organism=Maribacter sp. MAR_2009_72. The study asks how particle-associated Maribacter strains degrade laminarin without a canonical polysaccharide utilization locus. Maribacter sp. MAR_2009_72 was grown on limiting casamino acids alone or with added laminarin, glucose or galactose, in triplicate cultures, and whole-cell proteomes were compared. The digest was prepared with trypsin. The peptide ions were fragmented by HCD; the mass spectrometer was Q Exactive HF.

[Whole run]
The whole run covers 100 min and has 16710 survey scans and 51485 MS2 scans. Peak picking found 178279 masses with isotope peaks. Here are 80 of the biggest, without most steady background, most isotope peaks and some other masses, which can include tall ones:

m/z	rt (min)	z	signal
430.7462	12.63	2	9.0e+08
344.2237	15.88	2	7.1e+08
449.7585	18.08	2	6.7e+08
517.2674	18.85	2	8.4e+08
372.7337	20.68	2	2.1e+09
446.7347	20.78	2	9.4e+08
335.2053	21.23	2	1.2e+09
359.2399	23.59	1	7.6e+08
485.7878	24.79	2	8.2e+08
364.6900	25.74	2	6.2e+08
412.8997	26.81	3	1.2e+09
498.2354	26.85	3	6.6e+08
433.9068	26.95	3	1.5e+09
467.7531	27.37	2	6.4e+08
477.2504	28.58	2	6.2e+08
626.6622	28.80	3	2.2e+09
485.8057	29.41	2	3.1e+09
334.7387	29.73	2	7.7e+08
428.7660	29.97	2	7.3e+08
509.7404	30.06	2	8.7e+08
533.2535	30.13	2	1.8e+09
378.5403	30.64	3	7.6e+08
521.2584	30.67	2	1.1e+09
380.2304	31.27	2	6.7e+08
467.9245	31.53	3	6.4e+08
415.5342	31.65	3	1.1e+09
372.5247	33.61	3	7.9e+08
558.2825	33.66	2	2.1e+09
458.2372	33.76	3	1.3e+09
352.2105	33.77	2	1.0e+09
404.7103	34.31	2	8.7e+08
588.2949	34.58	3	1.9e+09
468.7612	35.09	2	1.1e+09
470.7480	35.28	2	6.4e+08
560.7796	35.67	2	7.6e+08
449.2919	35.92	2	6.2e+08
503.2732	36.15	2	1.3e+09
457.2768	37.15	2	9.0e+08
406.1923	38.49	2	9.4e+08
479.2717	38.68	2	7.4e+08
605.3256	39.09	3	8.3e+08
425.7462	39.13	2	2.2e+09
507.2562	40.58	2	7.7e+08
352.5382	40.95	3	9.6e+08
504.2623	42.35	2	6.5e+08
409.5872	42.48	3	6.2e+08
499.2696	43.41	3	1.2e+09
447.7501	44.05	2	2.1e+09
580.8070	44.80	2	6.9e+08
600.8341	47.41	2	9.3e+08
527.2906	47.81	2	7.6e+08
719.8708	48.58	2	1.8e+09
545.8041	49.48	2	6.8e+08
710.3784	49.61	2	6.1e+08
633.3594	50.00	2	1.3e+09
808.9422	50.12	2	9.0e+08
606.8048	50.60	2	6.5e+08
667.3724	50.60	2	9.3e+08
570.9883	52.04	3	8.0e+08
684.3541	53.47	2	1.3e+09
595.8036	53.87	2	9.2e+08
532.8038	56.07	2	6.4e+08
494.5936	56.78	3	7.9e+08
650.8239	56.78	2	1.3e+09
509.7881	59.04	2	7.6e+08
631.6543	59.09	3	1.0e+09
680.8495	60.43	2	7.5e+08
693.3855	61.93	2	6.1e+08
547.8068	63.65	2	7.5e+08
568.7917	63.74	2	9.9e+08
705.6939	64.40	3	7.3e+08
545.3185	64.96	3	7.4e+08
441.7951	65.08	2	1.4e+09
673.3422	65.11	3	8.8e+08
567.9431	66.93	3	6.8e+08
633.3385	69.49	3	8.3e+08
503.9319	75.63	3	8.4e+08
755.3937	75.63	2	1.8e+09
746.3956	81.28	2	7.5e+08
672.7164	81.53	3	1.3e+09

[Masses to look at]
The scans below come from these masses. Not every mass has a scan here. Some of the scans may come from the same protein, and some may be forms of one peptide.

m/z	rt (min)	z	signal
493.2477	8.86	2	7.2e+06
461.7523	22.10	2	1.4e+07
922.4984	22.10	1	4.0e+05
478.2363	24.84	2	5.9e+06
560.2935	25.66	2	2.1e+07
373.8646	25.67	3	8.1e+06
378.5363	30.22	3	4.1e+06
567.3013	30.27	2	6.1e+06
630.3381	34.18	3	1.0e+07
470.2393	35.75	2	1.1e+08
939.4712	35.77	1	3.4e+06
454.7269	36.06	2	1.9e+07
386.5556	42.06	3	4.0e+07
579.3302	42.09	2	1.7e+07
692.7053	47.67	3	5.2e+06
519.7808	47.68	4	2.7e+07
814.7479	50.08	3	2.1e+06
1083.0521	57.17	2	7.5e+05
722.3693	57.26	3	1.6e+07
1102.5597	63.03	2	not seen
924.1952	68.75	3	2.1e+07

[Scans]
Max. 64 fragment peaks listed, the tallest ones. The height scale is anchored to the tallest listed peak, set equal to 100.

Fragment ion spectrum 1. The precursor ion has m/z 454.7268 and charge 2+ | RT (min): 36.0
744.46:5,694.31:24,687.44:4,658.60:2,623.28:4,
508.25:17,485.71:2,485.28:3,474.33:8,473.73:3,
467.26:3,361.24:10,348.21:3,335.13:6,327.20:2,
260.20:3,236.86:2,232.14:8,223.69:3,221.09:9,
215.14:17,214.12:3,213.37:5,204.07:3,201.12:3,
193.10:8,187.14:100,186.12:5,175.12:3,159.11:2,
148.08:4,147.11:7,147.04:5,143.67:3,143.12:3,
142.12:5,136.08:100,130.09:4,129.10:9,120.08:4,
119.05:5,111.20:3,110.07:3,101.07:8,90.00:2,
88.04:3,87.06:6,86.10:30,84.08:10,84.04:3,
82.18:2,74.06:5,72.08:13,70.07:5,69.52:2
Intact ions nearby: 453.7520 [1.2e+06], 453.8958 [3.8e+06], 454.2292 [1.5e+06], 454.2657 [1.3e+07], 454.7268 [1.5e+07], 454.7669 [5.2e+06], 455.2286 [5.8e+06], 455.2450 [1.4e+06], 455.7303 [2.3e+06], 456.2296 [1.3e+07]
Candidate: TIADFEGR
Confidence in the match: fair, 80%
From: NH(3)-dependent NAD(+) synthetase (SAMN05192545_0332, A0ABY0U0M4, Maribacter dokdonensis), if the peptide is right
Ion assignments: 74.06 a(1) | 84.04 E-H2O immonium | 86.10 L/I immonium | 88.04 D immonium | 120.08 F immonium | 175.12 y(1) | 187.14 a(2) | 215.14 b(2) | 232.14 y(2) | 508.25 y(4) | 623.28 y(5) | 694.31 y(6)
Probable co-eluting peptide: YGNVLTLK (2+), giving 147.11 y(1) | 221.09 b(2) | 260.20 y(2) | 335.13 b(3) | 361.24 y(3) | 474.33 y(4) | 687.44 y(6) | 744.46 y(7)

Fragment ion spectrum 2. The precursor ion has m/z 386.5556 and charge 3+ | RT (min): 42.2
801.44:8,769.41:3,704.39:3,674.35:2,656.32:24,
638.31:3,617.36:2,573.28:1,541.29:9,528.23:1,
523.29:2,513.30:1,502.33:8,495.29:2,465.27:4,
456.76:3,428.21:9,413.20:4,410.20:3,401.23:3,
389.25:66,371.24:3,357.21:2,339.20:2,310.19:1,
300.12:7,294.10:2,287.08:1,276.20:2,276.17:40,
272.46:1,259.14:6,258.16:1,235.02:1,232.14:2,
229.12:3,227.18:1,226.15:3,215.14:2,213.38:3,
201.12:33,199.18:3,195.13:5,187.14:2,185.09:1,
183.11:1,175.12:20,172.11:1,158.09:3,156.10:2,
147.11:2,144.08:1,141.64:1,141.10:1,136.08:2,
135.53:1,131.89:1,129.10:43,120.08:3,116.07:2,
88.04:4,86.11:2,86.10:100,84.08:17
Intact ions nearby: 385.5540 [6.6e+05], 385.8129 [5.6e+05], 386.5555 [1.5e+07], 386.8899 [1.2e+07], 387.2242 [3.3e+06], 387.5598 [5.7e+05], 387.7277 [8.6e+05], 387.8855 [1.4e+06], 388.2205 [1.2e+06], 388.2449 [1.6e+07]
Candidate: DIKPSDIITR
Confidence in the match: firm, 99%
Ion assignments: 84.08 K-NH3 immonium | 86.10 L/I immonium | 88.04 a(1) | 158.09 y(1)-NH3 | 175.12 y(1) | 185.09 internal PS | 187.14 internal IT-CO | 195.13 y(3)++ | 201.12 a(2) | 215.14 internal IT | 226.15 internal KP | 229.12 b(2) | 258.16 y(2)-H2O | 259.14 y(2)-NH3 | 276.17 y(2) | 300.12 internal PSD | 339.20 b(3)-H2O | 357.21 b(3) | 371.24 y(3)-H2O | 389.25 y(3) | 401.23 y(7)++ | 413.20 internal PSDI | 428.21 internal KPSD | 456.76 y(8)-NH3++ | 465.27 y(8)++ | 502.33 y(4) | 513.30 y(9)-NH3++ | 523.29 b(5)-H2O | 541.29 b(5) | 617.36 y(5) | 638.31 b(6)-H2O | 656.32 b(6) | 704.39 y(6) | 769.41 b(7) | 801.44 y(7)

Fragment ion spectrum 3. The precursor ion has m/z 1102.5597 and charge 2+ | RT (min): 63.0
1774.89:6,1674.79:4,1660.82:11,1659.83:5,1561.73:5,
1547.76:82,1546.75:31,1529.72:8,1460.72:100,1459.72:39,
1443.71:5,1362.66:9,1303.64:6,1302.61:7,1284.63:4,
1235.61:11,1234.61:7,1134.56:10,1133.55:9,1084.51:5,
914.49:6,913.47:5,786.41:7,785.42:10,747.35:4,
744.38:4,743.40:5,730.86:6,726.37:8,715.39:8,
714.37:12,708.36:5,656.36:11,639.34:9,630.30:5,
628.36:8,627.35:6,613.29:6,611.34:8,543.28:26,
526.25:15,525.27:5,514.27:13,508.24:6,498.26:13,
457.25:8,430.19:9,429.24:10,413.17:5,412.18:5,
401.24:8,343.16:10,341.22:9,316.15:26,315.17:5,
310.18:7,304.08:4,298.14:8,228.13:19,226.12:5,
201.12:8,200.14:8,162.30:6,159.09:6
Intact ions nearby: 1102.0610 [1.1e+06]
Candidate: LSDLNISPQTGYQASLGFYK picked at isotope +2
Confidence in the match: firm, 99%
Ion assignments: 200.14 internal LN-CO | 201.12 b(2) | 226.12 internal PQ | 228.13 internal LN | 298.14 b(3)-H2O | 310.18 y(2) | 315.17 internal NIS | 316.15 b(3) | 341.22 internal LNI | 343.16 internal DLN | 401.24 a(4) | 429.24 b(4) | 430.19 internal SDLN | 457.25 y(3) | 514.27 y(4) | 525.27 b(5)-H2O | 526.25 b(5)-NH3 | 543.28 b(5) | 627.35 y(5) | 639.34 b(6)-NH3 | 656.36 b(6) | 714.37 y(6) | 726.37 b(7)-NH3 | 743.40 b(7) | 785.42 y(7) | 913.47 y(8) | 1133.55 y(10) | 1134.56 y(10) M+1 | 1234.61 y(11) | 1235.61 y(11) M+1 | 1362.66 y(12) | 1459.72 y(13) | 1460.72 y(13) M+1 | 1529.72 y(14)-NH3 | 1546.75 y(14) | 1547.76 y(14) M+1 | 1659.83 y(15)

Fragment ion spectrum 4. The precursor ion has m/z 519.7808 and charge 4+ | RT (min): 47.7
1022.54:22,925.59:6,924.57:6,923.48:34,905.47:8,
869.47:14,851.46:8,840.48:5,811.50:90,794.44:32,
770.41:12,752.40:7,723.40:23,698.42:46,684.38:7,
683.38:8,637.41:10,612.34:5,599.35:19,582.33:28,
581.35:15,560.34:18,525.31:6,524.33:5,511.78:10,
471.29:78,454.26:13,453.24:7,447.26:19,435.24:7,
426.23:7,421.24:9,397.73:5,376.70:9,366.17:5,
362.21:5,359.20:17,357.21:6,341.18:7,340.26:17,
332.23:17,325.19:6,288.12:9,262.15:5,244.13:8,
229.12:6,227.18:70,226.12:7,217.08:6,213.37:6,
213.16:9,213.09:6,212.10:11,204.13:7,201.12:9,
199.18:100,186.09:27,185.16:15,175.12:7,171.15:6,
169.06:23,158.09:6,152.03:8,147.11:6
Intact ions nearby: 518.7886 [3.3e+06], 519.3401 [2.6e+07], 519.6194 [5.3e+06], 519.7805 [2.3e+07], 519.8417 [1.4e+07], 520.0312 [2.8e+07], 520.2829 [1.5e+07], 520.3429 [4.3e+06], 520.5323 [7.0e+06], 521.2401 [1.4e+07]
Candidate: ANPDKLASGTVVEAYLDKGK
Confidence in the match: firm, 99%
Ion assignments: 147.11 y(1) | 158.09 a(2) | 169.06 b(2)-NH3 | 186.09 b(2) | 204.13 y(2) | 332.23 y(3) | 341.18 internal PDK | 357.21 internal DKL | 362.21 y(6)++ | 397.73 y(7)++ | 447.26 y(4) | 453.24 y(8)-H2O++ | 454.26 internal PDKL | 511.78 y(9)++ | 560.34 y(5) | 612.34 internal PDKLAS | 723.40 y(6) | 794.44 y(7) | 905.47 y(8)-H2O | 923.48 y(8) | 1022.54 y(9)
Probable co-eluting peptide: LLLVQPNLK (2+), giving 227.18 b(2) | 340.26 b(3) | 471.29 y(4) | 599.35 y(5) | 698.42 y(6) | 811.50 y(7)

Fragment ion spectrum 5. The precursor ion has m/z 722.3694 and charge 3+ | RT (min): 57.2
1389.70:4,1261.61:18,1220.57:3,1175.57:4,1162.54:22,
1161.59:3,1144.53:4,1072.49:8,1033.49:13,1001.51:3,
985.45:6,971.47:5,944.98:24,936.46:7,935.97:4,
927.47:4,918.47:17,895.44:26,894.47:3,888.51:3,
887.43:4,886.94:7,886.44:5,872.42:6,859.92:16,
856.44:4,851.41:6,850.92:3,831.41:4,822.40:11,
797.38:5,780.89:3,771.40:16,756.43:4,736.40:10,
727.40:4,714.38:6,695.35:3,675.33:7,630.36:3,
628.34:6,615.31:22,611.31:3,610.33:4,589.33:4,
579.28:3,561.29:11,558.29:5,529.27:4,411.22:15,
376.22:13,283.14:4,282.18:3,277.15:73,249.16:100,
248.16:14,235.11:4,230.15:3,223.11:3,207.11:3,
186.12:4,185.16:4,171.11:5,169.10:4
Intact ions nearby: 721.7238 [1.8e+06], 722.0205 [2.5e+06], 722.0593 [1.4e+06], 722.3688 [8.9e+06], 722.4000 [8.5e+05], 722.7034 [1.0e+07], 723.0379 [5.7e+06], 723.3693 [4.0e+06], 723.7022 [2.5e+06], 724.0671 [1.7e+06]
Candidate: YLVAGTGNKVEDFGVGFYTK
Confidence in the match: firm, 99%
From: NH(3)-dependent NAD(+) synthetase (SAMN05192545_0332, A0ABY0U0M4, Maribacter dokdonensis)
Ion assignments: 171.11 internal VA | 230.15 y(2)-H2O | 248.16 y(2) | 249.16 a(2) | 277.15 b(2) | 376.22 b(3) | 411.22 y(3) | 558.29 y(4) | 615.31 y(5) | 695.35 y(12)++ | 714.38 y(6) | 771.40 y(7) | 780.89 y(14)++ | 822.40 y(15)-H2O++ | 831.41 y(15)++ | 850.92 y(16)-H2O++ | 851.41 y(16)-NH3++ | 859.92 y(16)++ | 886.44 y(17)-H2O++ | 886.94 y(17)-H2O++ M+1 | 895.44 y(17)++ | 918.47 y(8) | 935.97 y(18)-H2O++ | 936.46 y(18)-NH3++ | 944.98 y(18)++ | 1001.51 y(19)++ | 1033.49 y(9) | 1144.53 y(10)-H2O | 1162.54 y(10) | 1261.61 y(11) | 1389.70 y(12)

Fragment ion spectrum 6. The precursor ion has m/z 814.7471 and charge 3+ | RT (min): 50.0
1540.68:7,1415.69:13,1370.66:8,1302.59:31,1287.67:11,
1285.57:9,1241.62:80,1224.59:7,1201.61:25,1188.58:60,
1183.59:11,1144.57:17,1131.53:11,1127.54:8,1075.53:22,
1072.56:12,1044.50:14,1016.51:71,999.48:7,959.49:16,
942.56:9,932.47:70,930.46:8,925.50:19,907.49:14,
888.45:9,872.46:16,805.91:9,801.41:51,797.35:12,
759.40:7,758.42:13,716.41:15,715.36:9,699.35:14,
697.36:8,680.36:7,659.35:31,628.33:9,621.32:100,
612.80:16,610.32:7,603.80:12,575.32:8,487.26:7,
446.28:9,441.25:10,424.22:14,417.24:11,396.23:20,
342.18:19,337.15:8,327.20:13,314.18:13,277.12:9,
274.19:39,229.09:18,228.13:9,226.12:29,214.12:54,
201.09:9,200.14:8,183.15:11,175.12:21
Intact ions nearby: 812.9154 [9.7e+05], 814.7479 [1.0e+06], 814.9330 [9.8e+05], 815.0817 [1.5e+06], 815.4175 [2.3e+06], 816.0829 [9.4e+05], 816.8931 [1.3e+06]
Candidate: EAIDKASPLFEPQGSNVNQLER
Confidence in the match: firm, 99%
Ion assignments: 175.12 y(1) | 200.14 internal KA | 201.09 b(2) | 214.12 internal NV | 226.12 internal PQ | 277.12 internal FE | 342.18 internal VNQ | 417.24 y(3) | 487.26 internal PLFE | 610.32 b(6)-H2O | 612.80 y(11)-NH3++ | 621.32 y(11)++ | 628.33 b(6) | 659.35 y(5) | 697.36 b(7)-H2O | 715.36 b(7) | 758.42 y(6) | 872.46 y(7) | 907.49 b(9)-H2O | 925.50 b(9) | 959.49 y(8) | 999.48 y(9)-NH3 | 1016.51 y(9) | 1072.56 b(10) | 1127.54 y(10)-NH3 | 1144.57 y(10) | 1183.59 b(11)-H2O | 1201.61 b(11) | 1224.59 y(11)-NH3 | 1241.62 y(11) | 1370.66 y(12)

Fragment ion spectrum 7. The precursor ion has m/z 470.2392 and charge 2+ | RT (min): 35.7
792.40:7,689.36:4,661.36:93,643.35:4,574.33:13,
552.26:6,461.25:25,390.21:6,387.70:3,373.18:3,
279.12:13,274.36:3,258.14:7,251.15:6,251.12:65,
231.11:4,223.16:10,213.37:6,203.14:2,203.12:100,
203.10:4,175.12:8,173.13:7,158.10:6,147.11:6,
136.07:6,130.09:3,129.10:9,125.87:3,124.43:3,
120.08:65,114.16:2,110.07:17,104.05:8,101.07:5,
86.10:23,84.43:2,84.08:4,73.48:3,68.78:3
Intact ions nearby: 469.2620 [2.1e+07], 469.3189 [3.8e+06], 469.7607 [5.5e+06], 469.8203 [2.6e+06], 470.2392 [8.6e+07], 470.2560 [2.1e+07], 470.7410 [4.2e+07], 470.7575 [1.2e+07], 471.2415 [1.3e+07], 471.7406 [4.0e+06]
Candidate: FMSLANTR
Confidence in the match: firm, 99%
From: NH(3)-dependent NAD(+) synthetase (SAMN05192545_0332, A0ABY0U0M4, Maribacter dokdonensis)
Ion assignments: 86.10 L/I immonium | 104.05 M immonium | 120.08 F immonium | 175.12 y(1) | 251.12 a(2) | 279.12 b(2) | 373.18 y(3)-NH3 | 387.70 y(7)-H2O++ | 390.21 y(3) | 461.25 y(4) | 574.33 y(5) | 643.35 y(6)-H2O | 661.36 y(6) | 792.40 y(7)

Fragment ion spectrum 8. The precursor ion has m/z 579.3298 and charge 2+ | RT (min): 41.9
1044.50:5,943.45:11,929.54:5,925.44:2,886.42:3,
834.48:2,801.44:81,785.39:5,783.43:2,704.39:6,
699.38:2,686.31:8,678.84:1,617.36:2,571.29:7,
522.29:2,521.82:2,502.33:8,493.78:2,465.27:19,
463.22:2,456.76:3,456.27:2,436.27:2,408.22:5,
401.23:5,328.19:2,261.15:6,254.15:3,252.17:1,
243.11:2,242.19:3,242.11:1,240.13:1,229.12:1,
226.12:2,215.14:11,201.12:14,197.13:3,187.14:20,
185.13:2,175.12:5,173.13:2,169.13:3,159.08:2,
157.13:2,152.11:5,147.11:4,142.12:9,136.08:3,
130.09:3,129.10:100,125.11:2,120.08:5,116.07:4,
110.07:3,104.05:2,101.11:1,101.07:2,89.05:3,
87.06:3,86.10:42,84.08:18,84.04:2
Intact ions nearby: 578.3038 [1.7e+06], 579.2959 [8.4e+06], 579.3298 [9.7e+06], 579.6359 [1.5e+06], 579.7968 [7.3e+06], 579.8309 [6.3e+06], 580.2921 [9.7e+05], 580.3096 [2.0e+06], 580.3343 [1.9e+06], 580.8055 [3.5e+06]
Same neutral mass as scan 2, in a different charge state and at about the same time. Shared peaks include that scan's b(2), y(1), y(4), y(5), y(6), y(7), y(7)++ and y(8)++.
Candidate: DIKPSDIITR
Confidence in the match: firm, 99%
Ion assignments: 84.08 K-NH3 immonium | 86.10 L/I immonium | 101.11 K immonium | 175.12 y(1) | 187.14 internal IT-CO | 197.13 internal IT-H2O | 201.12 a(2) | 215.14 internal IT | 229.12 b(2) | 242.19 internal IK | 401.23 y(7)++ | 456.27 y(8)-H2O++ | 456.76 y(8)-NH3++ | 465.27 y(8)++ | 502.33 y(4) | 521.82 y(9)++ | 617.36 y(5) | 704.39 y(6) | 783.43 y(7)-H2O | 801.44 y(7) | 929.54 y(8)

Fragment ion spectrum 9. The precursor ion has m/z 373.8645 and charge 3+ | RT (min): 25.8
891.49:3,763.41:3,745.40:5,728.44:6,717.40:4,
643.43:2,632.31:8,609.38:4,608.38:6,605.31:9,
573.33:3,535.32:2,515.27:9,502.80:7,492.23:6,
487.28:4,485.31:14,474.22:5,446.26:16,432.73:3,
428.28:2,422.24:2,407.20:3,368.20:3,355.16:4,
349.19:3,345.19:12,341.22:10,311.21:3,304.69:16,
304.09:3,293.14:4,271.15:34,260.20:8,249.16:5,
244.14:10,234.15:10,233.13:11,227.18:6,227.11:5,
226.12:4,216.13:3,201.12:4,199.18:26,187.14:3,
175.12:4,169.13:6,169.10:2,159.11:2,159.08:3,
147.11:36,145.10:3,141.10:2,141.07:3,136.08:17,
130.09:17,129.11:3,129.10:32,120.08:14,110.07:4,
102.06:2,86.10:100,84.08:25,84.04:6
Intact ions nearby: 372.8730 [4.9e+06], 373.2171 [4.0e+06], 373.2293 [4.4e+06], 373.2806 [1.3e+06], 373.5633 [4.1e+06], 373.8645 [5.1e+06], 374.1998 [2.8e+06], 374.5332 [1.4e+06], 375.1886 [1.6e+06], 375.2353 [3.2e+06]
Candidate: RNPFIEESK
Confidence in the match: firm, 99%
Ion assignments: 84.04 E-H2O immonium | 84.08 K-NH3 immonium | 86.10 L/I immonium | 102.06 E immonium | 120.08 F immonium | 129.10 y(1)-H2O | 129.11 a(1) | 130.09 y(1)-NH3 | 147.11 y(1) | 216.13 y(2)-H2O | 234.15 y(2) | 271.15 b(2) | 368.20 b(3) | 474.22 y(4)-H2O | 487.28 a(4) | 492.23 y(4) | 515.27 b(4) | 605.31 y(5)

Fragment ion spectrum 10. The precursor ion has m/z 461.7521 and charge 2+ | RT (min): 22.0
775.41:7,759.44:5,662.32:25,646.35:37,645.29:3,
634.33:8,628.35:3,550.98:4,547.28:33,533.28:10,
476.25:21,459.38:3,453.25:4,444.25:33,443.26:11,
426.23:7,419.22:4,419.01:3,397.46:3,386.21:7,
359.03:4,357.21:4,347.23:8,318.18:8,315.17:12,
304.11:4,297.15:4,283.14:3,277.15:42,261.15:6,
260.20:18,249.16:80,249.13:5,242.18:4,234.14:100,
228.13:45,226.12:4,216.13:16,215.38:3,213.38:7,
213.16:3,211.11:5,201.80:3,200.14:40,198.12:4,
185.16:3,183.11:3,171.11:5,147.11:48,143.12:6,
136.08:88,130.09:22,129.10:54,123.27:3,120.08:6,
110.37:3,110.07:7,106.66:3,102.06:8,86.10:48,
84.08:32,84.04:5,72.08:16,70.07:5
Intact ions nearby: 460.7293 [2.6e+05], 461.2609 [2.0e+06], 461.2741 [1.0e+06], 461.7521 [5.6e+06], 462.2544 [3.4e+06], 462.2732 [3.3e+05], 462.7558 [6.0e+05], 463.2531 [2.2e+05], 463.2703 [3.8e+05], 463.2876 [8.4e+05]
Candidate: YLVAGTGNK
Confidence in the match: firm, 99%
From: NH(3)-dependent NAD(+) synthetase (SAMN05192545_0332, A0ABY0U0M4, Maribacter dokdonensis)
Ion assignments: 72.08 V immonium | 84.08 K-NH3 immonium | 86.10 L/I immonium | 129.10 y(1)-H2O | 130.09 y(1)-NH3 | 136.08 Y immonium | 143.12 internal VA-CO | 147.11 y(1) | 171.11 internal VA | 185.16 internal LV-CO | 213.16 internal LV | 228.13 internal VAG | 249.16 a(2) | 261.15 y(2) | 277.15 b(2) | 315.17 y(7)-NH3++ | 318.18 y(3) | 419.22 y(4) | 476.25 y(5) | 547.28 y(6) | 646.35 y(7) | 759.44 y(8)

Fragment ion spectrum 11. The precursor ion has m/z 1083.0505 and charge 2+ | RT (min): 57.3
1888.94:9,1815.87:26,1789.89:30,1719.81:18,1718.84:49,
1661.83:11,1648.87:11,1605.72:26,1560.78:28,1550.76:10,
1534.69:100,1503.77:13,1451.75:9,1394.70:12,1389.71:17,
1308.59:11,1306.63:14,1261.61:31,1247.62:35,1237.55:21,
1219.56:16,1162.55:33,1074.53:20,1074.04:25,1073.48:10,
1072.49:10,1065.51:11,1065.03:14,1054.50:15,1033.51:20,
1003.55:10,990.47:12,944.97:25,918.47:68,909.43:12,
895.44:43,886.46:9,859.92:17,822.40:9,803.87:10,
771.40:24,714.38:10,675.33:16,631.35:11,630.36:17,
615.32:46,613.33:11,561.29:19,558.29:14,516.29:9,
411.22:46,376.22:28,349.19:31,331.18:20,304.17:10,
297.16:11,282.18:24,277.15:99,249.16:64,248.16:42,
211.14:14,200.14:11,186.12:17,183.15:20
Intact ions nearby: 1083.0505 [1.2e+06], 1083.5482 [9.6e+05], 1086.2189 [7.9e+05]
The same neutral mass as scan 5, at another charge and at about the same time. Recurring here: that scan's y(8), y(9), y(10), y(11), y(12), y(16)++, y(17)++ and y(18)++.
Candidate: YLVAGTGNKVEDFGVGFYTK
Confidence in the match: firm, 99%
From: NH(3)-dependent NAD(+) synthetase (SAMN05192545_0332, A0ABY0U0M4, Maribacter dokdonensis)
Ion assignments: 248.16 y(2) | 249.16 a(2) | 277.15 b(2) | 304.17 internal FGV | 376.22 b(3) | 411.22 y(3) | 558.29 y(4) | 615.32 y(5) | 714.38 y(6) | 771.40 y(7) | 822.40 y(15)-H2O++ | 859.92 y(16)++ | 895.44 y(17)++ | 918.47 y(8) | 944.97 y(18)++ | 1003.55 b(10) | 1033.51 y(9) | 1074.04 parent-H2O++ | 1074.53 parent-NH3++ | 1162.55 y(10) | 1247.62 b(12) | 1261.61 y(11) | 1389.71 y(12) | 1394.70 b(13) | 1503.77 y(13) | 1550.76 b(15) | 1560.78 y(14) | 1661.83 y(15) | 1718.84 y(16) | 1789.89 y(17) | 1888.94 y(18)

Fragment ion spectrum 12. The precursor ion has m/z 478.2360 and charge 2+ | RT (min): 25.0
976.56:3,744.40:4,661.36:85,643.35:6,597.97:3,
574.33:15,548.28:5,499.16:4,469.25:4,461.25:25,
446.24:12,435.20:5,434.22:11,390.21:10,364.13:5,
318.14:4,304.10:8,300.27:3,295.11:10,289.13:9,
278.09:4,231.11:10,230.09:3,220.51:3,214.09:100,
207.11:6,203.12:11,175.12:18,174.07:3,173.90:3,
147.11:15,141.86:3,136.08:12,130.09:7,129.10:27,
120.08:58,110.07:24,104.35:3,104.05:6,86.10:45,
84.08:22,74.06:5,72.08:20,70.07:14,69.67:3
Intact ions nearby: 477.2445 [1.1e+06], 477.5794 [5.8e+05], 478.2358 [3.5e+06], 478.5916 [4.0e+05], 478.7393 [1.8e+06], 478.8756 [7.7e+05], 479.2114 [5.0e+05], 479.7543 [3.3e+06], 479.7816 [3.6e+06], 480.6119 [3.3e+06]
Relative to scan 7, this peptide measures about 15.99 Da heavier. Shared peaks include that scan's y(1), y(3), y(4), y(5) and y(6). Shifted by that mass: that scan's b(2) to 295.11.
Candidate: FM(+15.99)SLANTR
Confidence in the match: firm, 99%
From: NH(3)-dependent NAD(+) synthetase (SAMN05192545_0332, A0ABY0U0M4, Maribacter dokdonensis)
Ion assignments: 74.06 T immonium | 86.10 L/I immonium | 104.05 M immonium | 120.08 F immonium | 175.12 y(1) | 231.11 b(2)-CH4SO | 295.11 b(2) | 318.14 b(3)-CH4SO | 364.13 b(3)-H2O | 390.21 y(3) | 446.24 parent-CH4SO++ | 461.25 y(4) | 574.33 y(5) | 643.35 y(6)-H2O | 661.36 y(6) | 744.40 y(7)-CH4SO

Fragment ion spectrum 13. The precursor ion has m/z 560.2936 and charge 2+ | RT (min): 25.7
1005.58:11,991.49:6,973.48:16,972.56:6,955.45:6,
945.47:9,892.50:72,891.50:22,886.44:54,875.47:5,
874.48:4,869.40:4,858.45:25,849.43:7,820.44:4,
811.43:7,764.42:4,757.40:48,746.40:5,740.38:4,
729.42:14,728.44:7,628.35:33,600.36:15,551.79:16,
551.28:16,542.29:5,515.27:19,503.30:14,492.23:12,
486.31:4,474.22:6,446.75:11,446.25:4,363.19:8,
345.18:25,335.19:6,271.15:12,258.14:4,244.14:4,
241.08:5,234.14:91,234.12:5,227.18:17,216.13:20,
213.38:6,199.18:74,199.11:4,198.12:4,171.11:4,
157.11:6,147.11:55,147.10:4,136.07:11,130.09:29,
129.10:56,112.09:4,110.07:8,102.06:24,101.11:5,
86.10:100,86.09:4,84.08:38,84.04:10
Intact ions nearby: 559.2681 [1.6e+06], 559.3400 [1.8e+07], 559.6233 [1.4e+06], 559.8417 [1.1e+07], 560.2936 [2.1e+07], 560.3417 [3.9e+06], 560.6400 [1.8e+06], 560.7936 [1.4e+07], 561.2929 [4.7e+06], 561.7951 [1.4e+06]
Same neutral mass as scan 9, at another charge and at about the same time. Shared peaks include that scan's b(2), b(4), y(1), y(2) and y(4).
Candidate: RNPFIEESK
Confidence in the match: firm, 99%
Ion assignments: 84.04 E-H2O immonium | 84.08 K-NH3 immonium | 86.10 L/I immonium | 101.11 K immonium | 102.06 E immonium | 112.09 R-NH3 immonium | 129.10 y(1)-H2O | 130.09 y(1)-NH3 | 147.11 y(1) | 216.13 y(2)-H2O | 234.14 y(2) | 258.14 b(4)++ | 271.15 b(2) | 345.18 y(3)-H2O | 363.19 y(3) | 474.22 y(4)-H2O | 492.23 y(4) | 515.27 b(4) | 551.28 parent-H2O++ | 551.79 parent-NH3++ | 600.36 a(5) | 628.35 b(5) | 740.38 b(6)-NH3 | 757.40 b(6) | 849.43 y(7) | 858.45 a(7) | 869.40 b(7)-NH3 | 886.44 b(7) | 945.47 y(8)-H2O | 955.45 b(8)-H2O | 973.48 b(8)

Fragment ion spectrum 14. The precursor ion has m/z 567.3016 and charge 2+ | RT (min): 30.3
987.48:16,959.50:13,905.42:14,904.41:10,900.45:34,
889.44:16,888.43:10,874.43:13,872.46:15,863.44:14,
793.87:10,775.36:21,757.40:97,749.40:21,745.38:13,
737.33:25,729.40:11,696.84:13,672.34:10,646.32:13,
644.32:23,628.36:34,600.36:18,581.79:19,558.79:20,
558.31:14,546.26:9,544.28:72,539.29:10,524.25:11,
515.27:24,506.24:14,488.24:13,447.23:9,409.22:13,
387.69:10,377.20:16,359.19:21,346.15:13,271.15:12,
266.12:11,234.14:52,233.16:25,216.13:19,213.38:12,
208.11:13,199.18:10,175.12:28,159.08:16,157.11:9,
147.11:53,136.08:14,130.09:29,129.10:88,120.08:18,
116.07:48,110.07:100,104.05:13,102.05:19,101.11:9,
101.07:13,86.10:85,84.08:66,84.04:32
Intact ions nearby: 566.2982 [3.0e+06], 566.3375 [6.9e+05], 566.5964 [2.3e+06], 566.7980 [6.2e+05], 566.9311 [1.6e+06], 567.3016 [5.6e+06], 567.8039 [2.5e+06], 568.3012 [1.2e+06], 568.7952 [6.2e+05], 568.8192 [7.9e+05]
Relative to scan 13, this peptide measures about 14.02 Da heavier. The peaks in common include that scan's b(2), b(4), b(5), b(6), y(1) and y(2). Shifted by that mass: scan 13's b(7) to 900.45, b(8) to 987.48, y(3) to 377.20, y(4) to 506.24, y(7) to 863.44.
Candidate: RNPFIEE(+14.02)SK
Confidence in the match: good, 90%
Ion assignments: 84.04 E-H2O immonium | 84.08 K-NH3 immonium | 86.10 L/I immonium | 101.11 K immonium | 102.05 E immonium | 120.08 F immonium | 129.10 y(1)-H2O | 130.09 y(1)-NH3 | 147.11 y(1) | 216.13 y(2)-H2O | 234.14 y(2) | 271.15 b(2) | 359.19 y(3)-H2O | 377.20 y(3) | 488.24 y(4)-H2O | 506.24 y(4) | 515.27 b(4) | 558.79 parent-NH3++ | 600.36 a(5) | 628.36 b(5) | 729.40 a(6) | 757.40 b(6) | 863.44 y(7) | 872.46 a(7) | 900.45 b(7) | 987.48 b(8)

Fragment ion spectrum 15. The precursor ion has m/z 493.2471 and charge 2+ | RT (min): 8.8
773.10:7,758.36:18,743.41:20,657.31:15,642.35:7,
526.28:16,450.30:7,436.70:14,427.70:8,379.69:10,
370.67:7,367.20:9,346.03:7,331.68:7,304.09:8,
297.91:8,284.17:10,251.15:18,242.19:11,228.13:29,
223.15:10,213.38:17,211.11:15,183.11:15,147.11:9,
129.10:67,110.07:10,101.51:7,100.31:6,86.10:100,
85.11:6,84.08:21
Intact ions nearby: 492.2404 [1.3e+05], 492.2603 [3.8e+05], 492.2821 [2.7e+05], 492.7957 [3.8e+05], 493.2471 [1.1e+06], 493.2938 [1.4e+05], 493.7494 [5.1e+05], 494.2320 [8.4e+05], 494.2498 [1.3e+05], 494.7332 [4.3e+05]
Candidate: LNTMNQHK
Confidence in the match: firm, 99%
From: NH(3)-dependent NAD(+) synthetase (SAMN05192545_0332, A0ABY0U0M4, Maribacter dokdonensis)
Ion assignments: 84.08 K-NH3 immonium | 86.10 L/I immonium | 110.07 H immonium | 129.10 y(1)-H2O | 147.11 y(1) | 211.11 b(2)-NH3 | 228.13 b(2) | 284.17 y(2) | 370.67 y(6)-H2O++ | 379.69 y(6)++ | 427.70 y(7)-H2O++ | 436.70 y(7)++ | 526.28 y(4) | 657.31 y(5) | 758.36 y(6)

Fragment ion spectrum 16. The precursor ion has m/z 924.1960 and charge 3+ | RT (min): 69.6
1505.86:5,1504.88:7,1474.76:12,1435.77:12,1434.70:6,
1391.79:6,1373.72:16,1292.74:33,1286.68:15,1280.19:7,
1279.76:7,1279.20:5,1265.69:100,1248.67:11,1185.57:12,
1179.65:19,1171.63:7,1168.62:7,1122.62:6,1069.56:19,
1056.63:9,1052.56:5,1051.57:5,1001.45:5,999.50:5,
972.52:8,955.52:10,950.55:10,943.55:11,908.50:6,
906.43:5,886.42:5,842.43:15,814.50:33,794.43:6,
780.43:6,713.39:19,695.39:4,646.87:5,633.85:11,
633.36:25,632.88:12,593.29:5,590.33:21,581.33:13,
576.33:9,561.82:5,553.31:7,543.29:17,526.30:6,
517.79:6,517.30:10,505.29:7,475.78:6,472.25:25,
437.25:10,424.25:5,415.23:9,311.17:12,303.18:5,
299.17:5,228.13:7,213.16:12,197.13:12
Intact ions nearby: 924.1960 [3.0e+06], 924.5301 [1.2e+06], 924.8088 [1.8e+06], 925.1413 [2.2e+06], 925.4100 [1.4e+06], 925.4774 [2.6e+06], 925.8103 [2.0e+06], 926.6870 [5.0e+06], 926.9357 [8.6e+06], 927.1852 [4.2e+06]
Candidate: VIPPNKPVFGLTAGLPVNLEGLAGPNGK picked at isotope +1
Confidence in the match: good, 85%
Ion assignments: 213.16 b(2) | 299.17 internal GLAG | 311.17 internal PVN | 415.23 y(4) | 424.25 internal LPVN | 472.25 y(5) | 543.29 y(6) | 713.39 y(8) | 842.43 y(9) | 955.52 y(10) | 1051.57 y(11)-H2O | 1052.56 y(22)-NH3++ | 1069.56 y(11) | 1168.62 y(12) | 1248.67 y(13)-NH3 | 1265.69 y(13) | 1279.20 y(26)++ | 1391.79 b(14) | 1435.77 y(15) | 1504.88 b(15)

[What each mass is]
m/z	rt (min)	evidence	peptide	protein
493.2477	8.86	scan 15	LNTMNQHK	NH(3)-dependent NAD(+) synthetase (A0ABY0U0M4)
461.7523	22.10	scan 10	YLVAGTGNK	NH(3)-dependent NAD(+) synthetase (A0ABY0U0M4)
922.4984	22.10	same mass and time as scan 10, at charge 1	YLVAGTGNK	NH(3)-dependent NAD(+) synthetase (A0ABY0U0M4)
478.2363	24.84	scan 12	FM(+15.99)SLANTR	NH(3)-dependent NAD(+) synthetase (A0ABY0U0M4)
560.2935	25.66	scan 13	RNPFIEESK	-
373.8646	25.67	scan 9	RNPFIEESK	-
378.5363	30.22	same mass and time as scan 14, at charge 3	RNPFIEE(+14.02)SK	-
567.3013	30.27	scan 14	RNPFIEE(+14.02)SK	-
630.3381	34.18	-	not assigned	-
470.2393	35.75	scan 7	FMSLANTR	NH(3)-dependent NAD(+) synthetase (A0ABY0U0M4)
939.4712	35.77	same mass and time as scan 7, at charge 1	FMSLANTR	NH(3)-dependent NAD(+) synthetase (A0ABY0U0M4)
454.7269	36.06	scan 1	TIADFEGR (uncertain)	NH(3)-dependent NAD(+) synthetase (A0ABY0U0M4), if the peptide is right
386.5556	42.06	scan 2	DIKPSDIITR	-
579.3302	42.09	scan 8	DIKPSDIITR	-
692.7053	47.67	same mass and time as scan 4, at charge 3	ANPDKLASGTVVEAYLDKGK	-
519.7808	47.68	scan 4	ANPDKLASGTVVEAYLDKGK	-
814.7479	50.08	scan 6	EAIDKASPLFEPQGSNVNQLER	-
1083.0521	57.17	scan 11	YLVAGTGNKVEDFGVGFYTK	NH(3)-dependent NAD(+) synthetase (A0ABY0U0M4)
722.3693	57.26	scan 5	YLVAGTGNKVEDFGVGFYTK	NH(3)-dependent NAD(+) synthetase (A0ABY0U0M4)
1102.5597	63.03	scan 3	LSDLNISPQTGYQASLGFYK picked at isotope +2	-
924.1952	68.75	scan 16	VIPPNKPVFGLTAGLPVNLEGLAGPNGK picked at isotope +1	-

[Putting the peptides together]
- Scans 5, 7, 10, 11, 12 and 15: 4 peptides of NH(3)-dependent NAD(+) synthetase (SAMN05192545_0332, A0ABY0U0M4, Maribacter dokdonensis). These scans cover residues 109-116, 133-152 and 241-248 of its 262 residues. Scan 1 may belong here too.